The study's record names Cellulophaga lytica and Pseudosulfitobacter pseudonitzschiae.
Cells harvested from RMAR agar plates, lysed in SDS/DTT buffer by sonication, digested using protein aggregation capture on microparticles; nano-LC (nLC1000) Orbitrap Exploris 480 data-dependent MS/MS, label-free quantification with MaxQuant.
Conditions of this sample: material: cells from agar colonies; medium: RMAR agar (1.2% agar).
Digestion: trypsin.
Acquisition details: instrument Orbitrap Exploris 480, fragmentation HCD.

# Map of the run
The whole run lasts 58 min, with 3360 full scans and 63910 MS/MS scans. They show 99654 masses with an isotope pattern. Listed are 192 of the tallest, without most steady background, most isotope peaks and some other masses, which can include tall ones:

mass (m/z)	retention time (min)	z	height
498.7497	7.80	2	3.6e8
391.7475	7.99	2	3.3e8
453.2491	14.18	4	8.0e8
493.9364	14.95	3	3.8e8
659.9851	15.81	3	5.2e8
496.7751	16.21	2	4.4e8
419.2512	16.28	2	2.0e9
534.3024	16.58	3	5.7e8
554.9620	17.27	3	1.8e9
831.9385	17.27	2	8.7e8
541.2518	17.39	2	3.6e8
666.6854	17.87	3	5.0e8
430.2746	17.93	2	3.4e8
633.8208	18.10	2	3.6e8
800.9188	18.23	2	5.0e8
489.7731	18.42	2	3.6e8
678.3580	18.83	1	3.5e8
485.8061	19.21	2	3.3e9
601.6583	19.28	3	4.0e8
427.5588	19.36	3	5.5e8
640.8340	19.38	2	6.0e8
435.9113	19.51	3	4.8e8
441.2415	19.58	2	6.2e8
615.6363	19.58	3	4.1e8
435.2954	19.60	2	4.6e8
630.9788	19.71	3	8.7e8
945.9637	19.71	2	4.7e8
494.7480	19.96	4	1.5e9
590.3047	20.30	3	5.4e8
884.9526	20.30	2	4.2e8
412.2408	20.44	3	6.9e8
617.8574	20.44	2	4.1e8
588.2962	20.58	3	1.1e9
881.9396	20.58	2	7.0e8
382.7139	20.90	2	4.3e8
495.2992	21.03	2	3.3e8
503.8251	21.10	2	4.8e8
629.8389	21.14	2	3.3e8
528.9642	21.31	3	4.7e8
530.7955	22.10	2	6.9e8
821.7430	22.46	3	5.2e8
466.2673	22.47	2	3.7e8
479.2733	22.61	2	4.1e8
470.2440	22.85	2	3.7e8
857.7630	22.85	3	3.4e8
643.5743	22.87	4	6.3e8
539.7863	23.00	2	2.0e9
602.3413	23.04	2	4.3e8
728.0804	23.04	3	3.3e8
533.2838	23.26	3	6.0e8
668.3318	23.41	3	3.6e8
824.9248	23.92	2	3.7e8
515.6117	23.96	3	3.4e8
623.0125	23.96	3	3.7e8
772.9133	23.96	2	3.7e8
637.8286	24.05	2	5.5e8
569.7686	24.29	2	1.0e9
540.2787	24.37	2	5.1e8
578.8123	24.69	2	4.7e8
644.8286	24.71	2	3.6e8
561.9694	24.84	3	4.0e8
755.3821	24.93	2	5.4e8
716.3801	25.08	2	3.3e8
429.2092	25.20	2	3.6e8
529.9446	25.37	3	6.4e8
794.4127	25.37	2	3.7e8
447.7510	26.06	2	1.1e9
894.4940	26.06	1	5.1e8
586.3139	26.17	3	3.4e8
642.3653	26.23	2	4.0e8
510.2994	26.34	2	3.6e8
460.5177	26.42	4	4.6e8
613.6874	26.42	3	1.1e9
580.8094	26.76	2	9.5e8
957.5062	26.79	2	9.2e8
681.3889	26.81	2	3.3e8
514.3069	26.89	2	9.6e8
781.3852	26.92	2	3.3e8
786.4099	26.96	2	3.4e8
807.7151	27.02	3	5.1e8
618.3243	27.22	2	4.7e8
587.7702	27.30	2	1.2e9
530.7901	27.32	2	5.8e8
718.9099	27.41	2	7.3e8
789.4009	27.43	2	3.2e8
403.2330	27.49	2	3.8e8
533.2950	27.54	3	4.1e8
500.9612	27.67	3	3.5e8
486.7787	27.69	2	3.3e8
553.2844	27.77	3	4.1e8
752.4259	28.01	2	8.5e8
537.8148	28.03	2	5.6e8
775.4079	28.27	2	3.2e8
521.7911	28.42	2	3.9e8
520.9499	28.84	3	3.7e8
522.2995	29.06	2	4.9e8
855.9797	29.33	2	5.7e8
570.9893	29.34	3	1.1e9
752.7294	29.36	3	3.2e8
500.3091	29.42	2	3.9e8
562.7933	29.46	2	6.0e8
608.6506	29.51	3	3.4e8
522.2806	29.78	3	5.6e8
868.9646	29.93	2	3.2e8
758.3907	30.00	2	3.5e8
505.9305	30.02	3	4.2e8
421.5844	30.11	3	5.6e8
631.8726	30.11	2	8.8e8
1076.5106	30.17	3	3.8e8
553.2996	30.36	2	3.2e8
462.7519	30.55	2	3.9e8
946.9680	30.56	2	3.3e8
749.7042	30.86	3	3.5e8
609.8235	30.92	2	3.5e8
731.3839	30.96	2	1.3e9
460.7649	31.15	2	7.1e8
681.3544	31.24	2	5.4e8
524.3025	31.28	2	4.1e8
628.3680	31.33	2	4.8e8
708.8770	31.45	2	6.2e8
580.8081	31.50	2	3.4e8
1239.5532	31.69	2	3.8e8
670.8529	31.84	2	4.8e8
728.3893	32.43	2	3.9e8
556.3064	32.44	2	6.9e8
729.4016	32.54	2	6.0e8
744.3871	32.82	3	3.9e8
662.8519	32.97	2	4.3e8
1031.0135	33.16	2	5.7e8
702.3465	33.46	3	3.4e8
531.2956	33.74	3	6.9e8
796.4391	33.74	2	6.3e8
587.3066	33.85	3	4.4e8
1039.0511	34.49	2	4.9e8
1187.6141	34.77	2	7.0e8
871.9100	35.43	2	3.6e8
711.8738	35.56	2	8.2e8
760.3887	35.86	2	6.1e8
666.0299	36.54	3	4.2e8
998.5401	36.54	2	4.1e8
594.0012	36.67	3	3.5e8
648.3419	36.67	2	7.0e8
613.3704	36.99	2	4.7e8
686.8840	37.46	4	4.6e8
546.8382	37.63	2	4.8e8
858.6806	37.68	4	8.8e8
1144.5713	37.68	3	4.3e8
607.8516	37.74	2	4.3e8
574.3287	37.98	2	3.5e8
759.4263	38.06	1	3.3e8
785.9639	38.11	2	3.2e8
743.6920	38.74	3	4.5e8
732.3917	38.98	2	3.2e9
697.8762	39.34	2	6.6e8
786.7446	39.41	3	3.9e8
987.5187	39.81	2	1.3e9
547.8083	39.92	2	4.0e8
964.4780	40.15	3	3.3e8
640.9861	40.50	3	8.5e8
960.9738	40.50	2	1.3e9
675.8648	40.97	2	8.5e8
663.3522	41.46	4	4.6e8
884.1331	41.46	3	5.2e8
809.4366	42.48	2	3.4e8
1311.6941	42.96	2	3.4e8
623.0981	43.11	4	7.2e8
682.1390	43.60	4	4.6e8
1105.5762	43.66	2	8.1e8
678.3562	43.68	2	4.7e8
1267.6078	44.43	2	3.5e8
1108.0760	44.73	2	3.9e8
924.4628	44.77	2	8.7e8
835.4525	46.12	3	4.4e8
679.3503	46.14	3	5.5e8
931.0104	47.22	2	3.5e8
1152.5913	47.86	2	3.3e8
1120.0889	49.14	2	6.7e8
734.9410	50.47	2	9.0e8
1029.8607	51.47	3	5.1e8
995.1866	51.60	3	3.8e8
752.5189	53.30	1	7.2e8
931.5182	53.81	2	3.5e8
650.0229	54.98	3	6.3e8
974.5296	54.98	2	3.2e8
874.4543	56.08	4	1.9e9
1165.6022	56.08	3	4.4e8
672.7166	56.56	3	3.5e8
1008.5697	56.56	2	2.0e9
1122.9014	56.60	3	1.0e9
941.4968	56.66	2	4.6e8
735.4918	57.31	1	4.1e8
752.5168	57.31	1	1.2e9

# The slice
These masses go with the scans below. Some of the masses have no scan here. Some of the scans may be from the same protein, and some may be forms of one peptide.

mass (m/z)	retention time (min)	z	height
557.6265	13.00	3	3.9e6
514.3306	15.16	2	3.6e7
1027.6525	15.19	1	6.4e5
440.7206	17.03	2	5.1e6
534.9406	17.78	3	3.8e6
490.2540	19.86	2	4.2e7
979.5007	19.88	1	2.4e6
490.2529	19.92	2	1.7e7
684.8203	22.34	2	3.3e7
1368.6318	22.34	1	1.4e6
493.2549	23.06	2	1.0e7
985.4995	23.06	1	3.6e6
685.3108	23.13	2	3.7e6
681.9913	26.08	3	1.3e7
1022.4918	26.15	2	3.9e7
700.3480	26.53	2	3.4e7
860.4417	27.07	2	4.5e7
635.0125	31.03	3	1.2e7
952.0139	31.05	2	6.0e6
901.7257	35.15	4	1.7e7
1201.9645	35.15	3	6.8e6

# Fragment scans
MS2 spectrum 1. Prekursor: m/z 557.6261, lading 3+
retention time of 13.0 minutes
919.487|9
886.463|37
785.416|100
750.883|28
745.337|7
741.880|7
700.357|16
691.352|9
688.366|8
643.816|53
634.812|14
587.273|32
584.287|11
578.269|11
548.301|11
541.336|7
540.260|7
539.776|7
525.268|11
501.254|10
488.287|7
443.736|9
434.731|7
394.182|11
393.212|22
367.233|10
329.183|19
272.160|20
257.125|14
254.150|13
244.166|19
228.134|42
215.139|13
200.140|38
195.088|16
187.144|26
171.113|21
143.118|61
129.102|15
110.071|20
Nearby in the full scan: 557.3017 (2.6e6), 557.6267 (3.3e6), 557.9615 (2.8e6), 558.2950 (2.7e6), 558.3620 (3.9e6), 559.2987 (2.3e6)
First choice: GITIIGDKQHVDHHT (confidence 0.99)
Identified fragments: 110.07 (imm H); 143.12 (a2+); 171.11 (b2+); 187.14 (int. IT-CO); 215.14 (int. IT); 244.17 (a3+); 254.15 (b3-H2O+); 257.13 (y2+); 272.16 (b3+); 367.23 (b4-H2O+); 394.18 (y3+); 501.25 (y8++); 578.27 (y10-H2O++); 587.27 (y10++); 634.81 (y11-H2O++); 643.82 (y11++); 691.35 (y12-H2O++); 700.36 (y12++); 741.88 (y13-H2O++); 745.34 (y6+); 750.88 (y13++)

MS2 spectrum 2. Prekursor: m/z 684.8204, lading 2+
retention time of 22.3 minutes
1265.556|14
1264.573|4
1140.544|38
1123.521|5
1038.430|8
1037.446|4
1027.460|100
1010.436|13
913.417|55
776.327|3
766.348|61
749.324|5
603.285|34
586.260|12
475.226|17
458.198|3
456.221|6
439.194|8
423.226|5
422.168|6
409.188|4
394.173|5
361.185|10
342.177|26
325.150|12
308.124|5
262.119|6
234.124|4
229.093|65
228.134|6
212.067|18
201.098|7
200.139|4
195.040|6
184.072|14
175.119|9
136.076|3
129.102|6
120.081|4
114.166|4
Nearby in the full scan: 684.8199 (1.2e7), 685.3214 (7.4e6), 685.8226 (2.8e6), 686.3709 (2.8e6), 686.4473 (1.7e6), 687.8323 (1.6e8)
First choice: NNLNFYQNGER (confidence 0.99)
Identified fragments: 120.08 (imm F); 136.08 (imm Y); 175.12 (y1+); 200.14 (int. NL-CO); 201.10 (a2+); 212.07 (b2-NH3+); 228.13 (int. NL); 229.09 (b2+); 234.12 (int. NF-CO); 262.12 (int. NF); 325.15 (b3-NH3+); 342.18 (b3+); 361.19 (y3+); 439.19 (b4-NH3+); 456.22 (b4+); 458.20 (y4-NH3+); 475.23 (y4+); 586.26 (b5-NH3+); 603.29 (b5+); 749.32 (b6-NH3+); 766.35 (b6+); 913.42 (y7+); 1010.44 (y8-NH3+); 1027.46 (y8+); 1123.52 (y9-NH3+); 1140.54 (y9+)

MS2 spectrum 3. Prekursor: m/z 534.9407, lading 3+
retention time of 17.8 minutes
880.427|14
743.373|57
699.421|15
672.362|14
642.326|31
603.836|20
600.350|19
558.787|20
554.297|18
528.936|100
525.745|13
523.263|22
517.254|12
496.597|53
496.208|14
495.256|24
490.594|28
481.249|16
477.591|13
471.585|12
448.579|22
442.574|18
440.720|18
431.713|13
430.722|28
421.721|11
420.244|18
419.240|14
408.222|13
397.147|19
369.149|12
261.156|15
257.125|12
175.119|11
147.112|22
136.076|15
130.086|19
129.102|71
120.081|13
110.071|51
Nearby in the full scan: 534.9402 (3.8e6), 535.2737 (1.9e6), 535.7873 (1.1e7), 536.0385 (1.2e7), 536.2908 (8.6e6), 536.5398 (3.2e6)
First choice: DGSHVKVHTFSFGGK (confidence 0.99)
Identified fragments: 110.07 (imm H); 120.08 (imm F); 129.10 (y1-H2O+); 130.09 (y1-NH3+); 147.11 (y1+); 261.16 (y3+); 369.15 (a4+); 397.15 (b4+); 408.22 (y4+); 421.72 (b8-H2O++); 430.72 (b8++); 431.71 (y8-H2O++); 440.72 (y8++); 448.58 (y12+++); 477.59 (y13+++); 481.25 (b9++); 495.26 (y5+); 496.21 (b5+); 496.60 (y14+++); 528.94 (precursor-H2O+++); 554.30 (y10++); 603.84 (y11++); 642.33 (y6+); 672.36 (y12++); 743.37 (y7+); 880.43 (y8+)

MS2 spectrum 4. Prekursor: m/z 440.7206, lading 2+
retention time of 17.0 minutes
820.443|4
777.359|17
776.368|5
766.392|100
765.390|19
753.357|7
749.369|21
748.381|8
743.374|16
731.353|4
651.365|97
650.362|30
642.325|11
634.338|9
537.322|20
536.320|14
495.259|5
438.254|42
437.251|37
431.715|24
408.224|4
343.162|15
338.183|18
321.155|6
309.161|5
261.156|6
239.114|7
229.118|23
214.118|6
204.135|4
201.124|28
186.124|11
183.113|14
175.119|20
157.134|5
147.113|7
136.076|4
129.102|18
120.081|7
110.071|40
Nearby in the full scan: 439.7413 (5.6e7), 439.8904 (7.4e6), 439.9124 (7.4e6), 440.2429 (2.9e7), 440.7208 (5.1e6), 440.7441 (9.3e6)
Against scan 3, the neutral mass is about 722.37 Da lighter. Shared peaks include scan 3's y1+, y3+, y4+, y5+, y6+ and y7+.
First choice: HTFSFGGK (confidence 0.98)
Identified fragments: 110.07 (imm H); 120.08 (imm F); 129.10 (y1-H2O+); 147.11 (y1+); 186.12 (y2-H2O+); 204.14 (y2+); 239.11 (b2+); 261.16 (y3+); 408.22 (y4+); 431.72 (precursor-H2O++); 495.26 (y5+); 642.33 (y6+); 743.37 (y7+)

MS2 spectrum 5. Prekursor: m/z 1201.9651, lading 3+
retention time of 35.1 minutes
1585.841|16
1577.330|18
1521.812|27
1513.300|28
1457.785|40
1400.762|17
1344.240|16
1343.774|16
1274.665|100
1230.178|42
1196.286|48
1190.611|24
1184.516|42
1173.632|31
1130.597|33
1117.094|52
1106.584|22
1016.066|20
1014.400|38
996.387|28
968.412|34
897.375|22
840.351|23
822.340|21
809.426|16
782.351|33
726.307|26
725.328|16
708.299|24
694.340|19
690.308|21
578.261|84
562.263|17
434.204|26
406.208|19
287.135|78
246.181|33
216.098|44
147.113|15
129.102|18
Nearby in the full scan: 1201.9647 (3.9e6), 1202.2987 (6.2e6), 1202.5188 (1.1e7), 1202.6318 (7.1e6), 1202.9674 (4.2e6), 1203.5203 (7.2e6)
First choice: TNAFQQNNNILISDKATINTKPQLEIFADDVK (confidence 0.90)
Identified fragments: 129.10 (y1-H2O+); 147.11 (y1+); 216.10 (b2+); 246.18 (y2+); 287.14 (b3+); 406.21 (a4+); 434.20 (b4+); 562.26 (b5+); 694.34 (y6+); 809.43 (y14++); 1016.07 (y18++); 1106.58 (y29+++); 1117.09 (y20++); 1173.63 (y21++); 1196.29 (precursor-NH3+++); 1230.18 (y22++); 1274.67 (y11+); 1400.76 (y25++); 1457.79 (y26++); 1513.30 (y27-NH3++); 1521.81 (y27++); 1577.33 (y28-NH3++); 1585.84 (y28++)

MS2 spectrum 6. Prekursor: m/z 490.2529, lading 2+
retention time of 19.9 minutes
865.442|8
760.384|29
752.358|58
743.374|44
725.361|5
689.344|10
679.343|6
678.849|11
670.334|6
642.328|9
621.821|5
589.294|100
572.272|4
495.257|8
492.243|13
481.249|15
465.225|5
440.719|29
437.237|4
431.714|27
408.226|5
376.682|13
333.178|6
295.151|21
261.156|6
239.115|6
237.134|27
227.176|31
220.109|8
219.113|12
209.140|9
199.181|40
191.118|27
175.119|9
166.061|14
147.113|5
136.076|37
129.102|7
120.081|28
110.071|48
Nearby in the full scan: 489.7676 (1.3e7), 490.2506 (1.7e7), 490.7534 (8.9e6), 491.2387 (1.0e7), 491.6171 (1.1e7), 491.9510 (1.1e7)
Relative to scan 4, the neutral mass is about 99.06 Da heavier. The peaks in common include that scan's y1+, y3+, y4+, y5+, y6+ and y7+.
First choice: VHTFSFGGK (confidence 0.99)
Identified fragments: 110.07 (imm H); 120.08 (imm F); 129.10 (y1-H2O+); 147.11 (y1+); 209.14 (a2+); 237.13 (b2+); 261.16 (y3+); 408.23 (y4+); 431.71 (y8-H2O++); 440.72 (y8++); 481.25 (precursor-H2O++); 495.26 (y5+); 642.33 (y6+); 725.36 (y7-H2O+); 743.37 (y7+)

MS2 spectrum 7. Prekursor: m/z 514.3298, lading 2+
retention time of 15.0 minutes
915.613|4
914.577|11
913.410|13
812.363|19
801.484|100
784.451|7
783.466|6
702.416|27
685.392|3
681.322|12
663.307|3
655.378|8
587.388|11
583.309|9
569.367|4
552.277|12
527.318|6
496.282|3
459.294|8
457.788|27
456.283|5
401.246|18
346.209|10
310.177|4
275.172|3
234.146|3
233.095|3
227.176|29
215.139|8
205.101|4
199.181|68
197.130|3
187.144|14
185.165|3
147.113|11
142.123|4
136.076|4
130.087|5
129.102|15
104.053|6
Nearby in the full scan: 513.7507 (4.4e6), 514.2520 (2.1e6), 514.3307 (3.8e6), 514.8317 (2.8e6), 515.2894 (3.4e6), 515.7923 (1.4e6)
First choice: IIVDKIAQK (confidence 0.99)
Identified fragments: 129.10 (y1-H2O+); 130.09 (y1-NH3+); 147.11 (y1+); 199.18 (a2+); 227.18 (b2+); 275.17 (y2+); 346.21 (y3+); 401.25 (y7++); 456.28 (int. IVDK); 457.79 (y8++); 459.29 (y4+); 569.37 (b5+); 587.39 (y5+); 685.39 (y6-NH3+); 702.42 (y6+); 783.47 (y7-H2O+); 784.45 (y7-NH3+); 801.48 (y7+); 914.58 (y8+)
Looks chimeric with: ITMEGGQYK (2+, m/z 513.75): 215.14 (b2+); 310.18 (y2+); 552.28 (y5+); 681.32 (y6+); 812.36 (y7+); 913.41 (y8+)

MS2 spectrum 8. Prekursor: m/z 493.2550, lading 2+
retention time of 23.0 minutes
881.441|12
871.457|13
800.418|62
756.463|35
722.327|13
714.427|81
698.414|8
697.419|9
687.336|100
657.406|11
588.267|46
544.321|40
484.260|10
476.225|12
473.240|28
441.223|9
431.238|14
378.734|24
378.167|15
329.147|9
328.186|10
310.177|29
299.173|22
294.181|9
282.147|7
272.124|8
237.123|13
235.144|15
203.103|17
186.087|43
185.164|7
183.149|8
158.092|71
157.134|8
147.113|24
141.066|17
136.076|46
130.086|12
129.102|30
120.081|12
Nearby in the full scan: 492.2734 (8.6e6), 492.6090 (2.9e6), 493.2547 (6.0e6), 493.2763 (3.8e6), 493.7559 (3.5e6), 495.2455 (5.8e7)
First choice: NAIVDYYK (confidence 0.99)
Identified fragments: 129.10 (y1-H2O+); 130.09 (y1-NH3+); 136.08 (imm Y); 147.11 (y1+); 158.09 (a2+); 186.09 (b2+); 282.15 (b3-NH3+); 299.17 (b3+); 310.18 (y2+); 328.19 (int. IVD); 378.17 (int. VDY); 473.24 (y3+); 588.27 (y4+); 687.34 (y5+); 800.42 (y6+); 871.46 (y7+)

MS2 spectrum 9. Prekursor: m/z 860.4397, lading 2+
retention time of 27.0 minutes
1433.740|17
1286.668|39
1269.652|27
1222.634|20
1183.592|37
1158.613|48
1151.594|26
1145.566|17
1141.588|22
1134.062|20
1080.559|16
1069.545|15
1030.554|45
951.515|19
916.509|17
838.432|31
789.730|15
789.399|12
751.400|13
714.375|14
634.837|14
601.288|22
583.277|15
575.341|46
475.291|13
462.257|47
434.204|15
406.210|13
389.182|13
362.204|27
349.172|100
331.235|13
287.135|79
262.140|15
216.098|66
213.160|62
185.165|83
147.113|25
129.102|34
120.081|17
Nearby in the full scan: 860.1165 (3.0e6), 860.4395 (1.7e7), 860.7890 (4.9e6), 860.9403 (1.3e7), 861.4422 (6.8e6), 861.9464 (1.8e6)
Against scan 5, the neutral mass is about 1884.01 Da lighter. Recurring here: scan 5's b2+, b3+, b4+ and y1+.
First choice: TNAFQQNNNILISDK (confidence 0.99)
Identified fragments: 120.08 (imm F); 129.10 (y1-H2O+); 147.11 (y1+); 216.10 (b2+); 262.14 (y2+); 287.14 (b3+); 349.17 (y3+); 406.21 (a4+); 434.20 (b4+); 462.26 (y4+); 575.34 (y5+); 634.84 (y11-H2O++); 916.51 (y8+); 1030.55 (y9+); 1141.59 (y10-NH3+); 1158.61 (y10+); 1269.65 (y11-NH3+); 1286.67 (y11+); 1433.74 (y12+)
Looks chimeric with: VIVESEKVNDDKAAELSFEISQK (3+, m/z 860.12): 213.16 (b2+); 362.20 (y3+); 475.29 (y4+); 751.40 (y6+); 838.43 (y7+); 951.52 (y8+); 1080.56 (y9+); 1151.59 (y10+); 1222.63 (y11+)

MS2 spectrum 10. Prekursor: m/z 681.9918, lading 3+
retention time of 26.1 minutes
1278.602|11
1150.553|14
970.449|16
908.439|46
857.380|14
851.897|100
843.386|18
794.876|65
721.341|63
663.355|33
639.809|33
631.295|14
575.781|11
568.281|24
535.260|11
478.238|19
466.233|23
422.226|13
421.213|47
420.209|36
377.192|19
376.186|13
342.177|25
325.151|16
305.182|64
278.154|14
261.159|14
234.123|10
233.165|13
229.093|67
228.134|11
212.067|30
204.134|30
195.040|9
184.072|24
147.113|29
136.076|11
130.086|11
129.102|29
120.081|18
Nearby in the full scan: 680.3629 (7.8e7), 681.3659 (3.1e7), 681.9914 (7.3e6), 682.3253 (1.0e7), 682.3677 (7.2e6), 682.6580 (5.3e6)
Against scan 2, this peptide measures about 675.33 Da heavier. The peaks in common include scan 2's b2+ and b3+. Shifted by that mass: that scan's y4+ to 1150.55 (y10+ here).
First choice: NNLNFYQNGERIDSTMK (confidence 0.99)
Identified fragments: 120.08 (imm F); 129.10 (y1-H2O+); 130.09 (y1-NH3+); 136.08 (imm Y); 147.11 (y1+); 212.07 (b2-NH3+); 228.13 (int. NL); 229.09 (b2+); 278.15 (y2+); 325.15 (b3-NH3+); 342.18 (b3+); 466.23 (y4+); 575.78 (y10++); 631.30 (y11-NH3++); 639.81 (y11++); 721.34 (y12++); 794.88 (y13++); 843.39 (y14-NH3++); 851.90 (y14++); 908.44 (y15++); 1150.55 (y10+); 1278.60 (y11+)

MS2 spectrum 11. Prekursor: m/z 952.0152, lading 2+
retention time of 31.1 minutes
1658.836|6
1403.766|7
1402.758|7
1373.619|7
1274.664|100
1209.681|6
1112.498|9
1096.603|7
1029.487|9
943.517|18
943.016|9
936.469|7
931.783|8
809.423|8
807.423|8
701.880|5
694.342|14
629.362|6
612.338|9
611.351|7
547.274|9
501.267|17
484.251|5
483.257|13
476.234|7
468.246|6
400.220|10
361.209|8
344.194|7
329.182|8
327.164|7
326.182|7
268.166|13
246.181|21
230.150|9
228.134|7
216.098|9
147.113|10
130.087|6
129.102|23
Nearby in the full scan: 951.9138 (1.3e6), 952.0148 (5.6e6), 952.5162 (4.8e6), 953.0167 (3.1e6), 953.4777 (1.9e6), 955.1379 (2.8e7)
Relative to scan 5, the neutral mass is about 1700.86 Da lighter. Shared peaks include that scan's y1+, y2+, y6+, y11+ and y14++.
First choice: ATINTKPQLEIFADDVK (confidence 0.99)
Identified fragments: 129.10 (y1-H2O+); 130.09 (y1-NH3+); 147.11 (y1+); 216.10 (int. NT); 228.13 (int. IN); 230.15 (int. TK); 246.18 (y2+); 268.17 (b3-H2O+); 326.18 (int. NTK-H2O); 329.18 (int. TIN); 344.19 (int. NTK); 361.21 (y3+); 400.22 (b4+); 468.25 (int. PQLE); 476.23 (y4+); 483.26 (b5-H2O+); 501.27 (b5+); 547.27 (y5+); 611.35 (b6-H2O+); 612.34 (b6-NH3+); 629.36 (b6+); 694.34 (y6+); 701.88 (y12++); 807.42 (y7+); 809.42 (y14++); 936.47 (y8+); 943.02 (precursor-H2O++); 943.52 (precursor-H2O++ isotope); 1096.60 (b10+); 1209.68 (b11+); 1274.66 (y11+); 1402.76 (y12+); 1403.77 (y12+ isotope)

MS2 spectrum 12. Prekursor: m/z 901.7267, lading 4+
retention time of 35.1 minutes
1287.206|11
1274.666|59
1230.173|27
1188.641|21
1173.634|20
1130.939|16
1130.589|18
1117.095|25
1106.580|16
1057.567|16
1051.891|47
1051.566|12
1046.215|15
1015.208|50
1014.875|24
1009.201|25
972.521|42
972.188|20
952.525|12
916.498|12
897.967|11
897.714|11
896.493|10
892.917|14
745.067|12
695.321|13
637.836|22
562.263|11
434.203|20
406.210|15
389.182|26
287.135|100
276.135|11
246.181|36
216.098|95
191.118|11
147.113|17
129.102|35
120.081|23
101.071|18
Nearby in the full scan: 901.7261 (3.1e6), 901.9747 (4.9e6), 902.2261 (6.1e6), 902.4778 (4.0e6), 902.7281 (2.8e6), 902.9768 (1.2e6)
Same neutral mass as scan 5, at another charge and at about the same time. The peaks in common include that scan's b5+, y1+, y2+, y11+, y20++, y21++, y22++ and y29+++.
First choice: TNAFQQNNNILISDKATINTKPQLEIFADDVK (confidence 0.90)
Identified fragments: 101.07 (imm Q); 120.08 (imm F); 129.10 (y1-H2O+); 147.11 (y1+); 216.10 (b2+); 246.18 (y2+); 276.14 (int. FQ); 287.14 (b3+); 406.21 (a4+); 434.20 (b4+); 562.26 (b5+); 637.84 (y11++); 745.07 (y20+++); 916.50 (y16++); 972.19 (y26+++); 972.52 (y26+++ isotope); 1014.88 (y27+++); 1015.21 (y27+++ isotope); 1057.57 (y28+++); 1106.58 (y29+++); 1117.10 (y20++); 1173.63 (y21++); 1230.17 (y22++); 1274.67 (y11+)

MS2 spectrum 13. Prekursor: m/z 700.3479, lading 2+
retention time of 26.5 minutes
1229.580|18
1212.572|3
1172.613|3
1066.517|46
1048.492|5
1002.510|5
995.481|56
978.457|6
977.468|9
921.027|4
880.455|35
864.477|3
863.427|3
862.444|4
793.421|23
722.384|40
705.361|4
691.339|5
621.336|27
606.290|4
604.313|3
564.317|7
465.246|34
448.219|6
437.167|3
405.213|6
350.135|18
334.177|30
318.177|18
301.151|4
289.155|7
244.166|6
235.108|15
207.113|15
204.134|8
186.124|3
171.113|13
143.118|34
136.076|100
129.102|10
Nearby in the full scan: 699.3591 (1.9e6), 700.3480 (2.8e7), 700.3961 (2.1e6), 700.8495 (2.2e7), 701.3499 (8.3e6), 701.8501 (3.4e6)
First choice: GIYADSATGVFNGK (confidence 0.99)
Identified fragments: 129.10 (y1-H2O+); 136.08 (imm Y); 143.12 (a2+); 171.11 (b2+); 186.12 (y2-H2O+); 204.13 (y2+); 207.11 (int. YA-CO); 235.11 (int. YA); 301.15 (y3-NH3+); 318.18 (y3+); 334.18 (b3+); 350.14 (int. YAD); 405.21 (b4+); 437.17 (int. YADS); 448.22 (y4-NH3+); 465.25 (y4+); 564.32 (y5+); 604.31 (y6-NH3+); 606.29 (y12-H2O++); 621.34 (y6+); 691.34 (precursor-H2O++); 705.36 (y7-NH3+); 722.38 (y7+); 793.42 (y8+); 862.44 (y9-H2O+); 863.43 (y9-NH3+); 880.46 (y9+); 977.47 (y10-H2O+); 978.46 (y10-NH3+); 995.48 (y10+); 1066.52 (y11+); 1229.58 (y12+)

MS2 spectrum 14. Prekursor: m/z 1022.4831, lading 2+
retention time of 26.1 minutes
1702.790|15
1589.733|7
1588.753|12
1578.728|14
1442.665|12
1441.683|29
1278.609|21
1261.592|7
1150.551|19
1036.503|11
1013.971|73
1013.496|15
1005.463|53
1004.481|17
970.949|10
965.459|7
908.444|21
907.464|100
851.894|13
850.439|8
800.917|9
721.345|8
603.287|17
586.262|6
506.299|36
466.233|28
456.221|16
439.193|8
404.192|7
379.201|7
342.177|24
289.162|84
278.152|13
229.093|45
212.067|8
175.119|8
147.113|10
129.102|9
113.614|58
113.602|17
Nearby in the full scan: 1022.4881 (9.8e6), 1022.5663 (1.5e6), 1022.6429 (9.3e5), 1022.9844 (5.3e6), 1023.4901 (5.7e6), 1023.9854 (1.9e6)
Same neutral mass as scan 10, in a different charge state and at about the same time. Shared peaks include that scan's y1+, y2+, y4+, y10+, y11+, y12++, y14++ and y15++.
First choice: NNLNFYQNGERIDSTMK (confidence 0.99)
Identified fragments: 129.10 (y1-H2O+); 147.11 (y1+); 212.07 (b2-NH3+); 229.09 (b2+); 278.15 (y2+); 342.18 (b3+); 379.20 (y3+); 439.19 (b4-NH3+); 456.22 (b4+); 466.23 (y4+); 586.26 (b5-NH3+); 603.29 (b5+); 721.35 (y12++); 850.44 (y7+); 851.89 (y14++); 908.44 (y15++); 965.46 (y16++); 1013.97 (precursor-NH3++); 1036.50 (y9+); 1150.55 (y10+); 1261.59 (y11-NH3+); 1278.61 (y11+); 1441.68 (y12+); 1578.73 (b13+); 1588.75 (y13+); 1702.79 (y14+)

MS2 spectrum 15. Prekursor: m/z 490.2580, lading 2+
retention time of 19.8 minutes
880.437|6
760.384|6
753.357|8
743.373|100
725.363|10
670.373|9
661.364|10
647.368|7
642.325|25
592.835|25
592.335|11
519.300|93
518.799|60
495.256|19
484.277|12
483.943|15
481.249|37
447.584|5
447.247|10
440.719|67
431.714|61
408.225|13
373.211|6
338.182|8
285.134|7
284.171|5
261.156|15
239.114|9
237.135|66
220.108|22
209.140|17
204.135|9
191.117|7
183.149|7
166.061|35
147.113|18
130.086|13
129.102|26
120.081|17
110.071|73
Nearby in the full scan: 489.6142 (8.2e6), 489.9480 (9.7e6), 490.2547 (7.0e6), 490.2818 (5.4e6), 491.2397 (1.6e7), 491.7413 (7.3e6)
The same precursor as scan 6 and at about the same time. Shared peaks include that scan's b2+, y1+, y3+, y4+, y5+, y6+, y7+ and y8++.
First choice: VHTFSFGGK (confidence 0.90)
Identified fragments: 110.07 (imm H); 120.08 (imm F); 129.10 (y1-H2O+); 130.09 (y1-NH3+); 147.11 (y1+); 204.14 (y2+); 209.14 (a2+); 237.14 (b2+); 239.11 (int. HT); 261.16 (y3+); 338.18 (b3+); 408.23 (y4+); 431.71 (y8-H2O++); 440.72 (y8++); 481.25 (precursor-H2O++); 495.26 (y5+); 642.33 (y6+); 725.36 (y7-H2O+); 743.37 (y7+); 880.44 (y8+)

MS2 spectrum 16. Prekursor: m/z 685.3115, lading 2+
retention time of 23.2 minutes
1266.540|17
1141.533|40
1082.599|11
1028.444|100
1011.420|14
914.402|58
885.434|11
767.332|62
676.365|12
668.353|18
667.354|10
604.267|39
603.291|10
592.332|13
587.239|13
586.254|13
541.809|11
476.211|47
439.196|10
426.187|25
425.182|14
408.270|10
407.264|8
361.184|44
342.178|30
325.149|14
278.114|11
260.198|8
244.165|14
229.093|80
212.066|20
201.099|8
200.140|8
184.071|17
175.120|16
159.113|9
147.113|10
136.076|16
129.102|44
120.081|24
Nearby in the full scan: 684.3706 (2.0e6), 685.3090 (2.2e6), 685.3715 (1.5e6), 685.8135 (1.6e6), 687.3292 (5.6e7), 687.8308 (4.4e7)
Against scan 2, the neutral mass is about 0.98 Da heavier. Shared peaks include that scan's b2+, b3+, b5+, y1+ and y3+. Moved by the same mass: scan 2's y4+ to 476.21, y7+ to 914.40, y8+ to 1028.44, y9+ to 1141.53.
First choice: NNLNFYQN(+0.98)GER (confidence 0.99)
Identified fragments: 120.08 (imm F); 136.08 (imm Y); 175.12 (y1+); 201.10 (a2+); 212.07 (b2-NH3+); 229.09 (b2+); 325.15 (b3-NH3+); 342.18 (b3+); 361.18 (y3+); 425.18 (int. NFY); 439.20 (b4-NH3+); 476.21 (y4+); 587.24 (y5-NH3+); 603.29 (b5+); 604.27 (y5+); 767.33 (y6+); 914.40 (y7+); 1011.42 (y8-NH3+); 1028.44 (y8+); 1141.53 (y9+)

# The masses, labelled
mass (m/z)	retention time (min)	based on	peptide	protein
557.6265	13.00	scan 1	GITIIGDKQHVDHHT	FeS assembly protein SufD (F0R9K7)
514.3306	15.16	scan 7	IIVDKIAQK	FeS assembly protein SufD (F0R9K7)
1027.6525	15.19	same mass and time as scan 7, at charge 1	IIVDKIAQK	FeS assembly protein SufD (F0R9K7)
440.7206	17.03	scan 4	HTFSFGGK	FeS assembly protein SufD (F0R9K7)
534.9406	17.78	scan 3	DGSHVKVHTFSFGGK	FeS assembly protein SufD (F0R9K7)
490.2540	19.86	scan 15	VHTFSFGGK	FeS assembly protein SufD (F0R9K7)
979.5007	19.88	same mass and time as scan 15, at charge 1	VHTFSFGGK	FeS assembly protein SufD (F0R9K7)
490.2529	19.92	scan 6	VHTFSFGGK	FeS assembly protein SufD (F0R9K7)
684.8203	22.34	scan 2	NNLNFYQNGER	FeS assembly protein SufD (F0R9K7)
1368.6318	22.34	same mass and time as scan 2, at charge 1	NNLNFYQNGER	FeS assembly protein SufD (F0R9K7)
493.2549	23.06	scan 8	NAIVDYYK	FeS assembly protein SufD (F0R9K7)
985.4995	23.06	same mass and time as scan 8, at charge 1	NAIVDYYK	FeS assembly protein SufD (F0R9K7)
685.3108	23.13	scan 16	NNLNFYQN(+0.98)GER	FeS assembly protein SufD (F0R9K7)
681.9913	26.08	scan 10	NNLNFYQNGERIDSTMK	FeS assembly protein SufD (F0R9K7)
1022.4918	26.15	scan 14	NNLNFYQNGERIDSTMK	FeS assembly protein SufD (F0R9K7)
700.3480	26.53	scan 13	GIYADSATGVFNGK	FeS assembly protein SufD (F0R9K7)
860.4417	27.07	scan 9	TNAFQQNNNILISDK	FeS assembly protein SufD (F0R9K7)
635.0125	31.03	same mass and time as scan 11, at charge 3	ATINTKPQLEIFADDVK	FeS assembly protein SufD (F0R9K7)
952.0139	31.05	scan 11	ATINTKPQLEIFADDVK	FeS assembly protein SufD (F0R9K7)
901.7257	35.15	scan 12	TNAFQQNNNILISDKATINTKPQLEIFADDVK	FeS assembly protein SufD (F0R9K7)
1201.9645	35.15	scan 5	TNAFQQNNNILISDKATINTKPQLEIFADDVK	FeS assembly protein SufD (F0R9K7)

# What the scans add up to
- Scans 1, 2, 3, 4, 5, 6, 7, 8, 9, 10, 11, 12, 13, 14, 15 and 16: 12 peptides of FeS assembly protein SufD (Celly_1515, F0R9K7). These scans cover residues 239-246, 266-280, 284-315 and 332-386 of its 455 residues.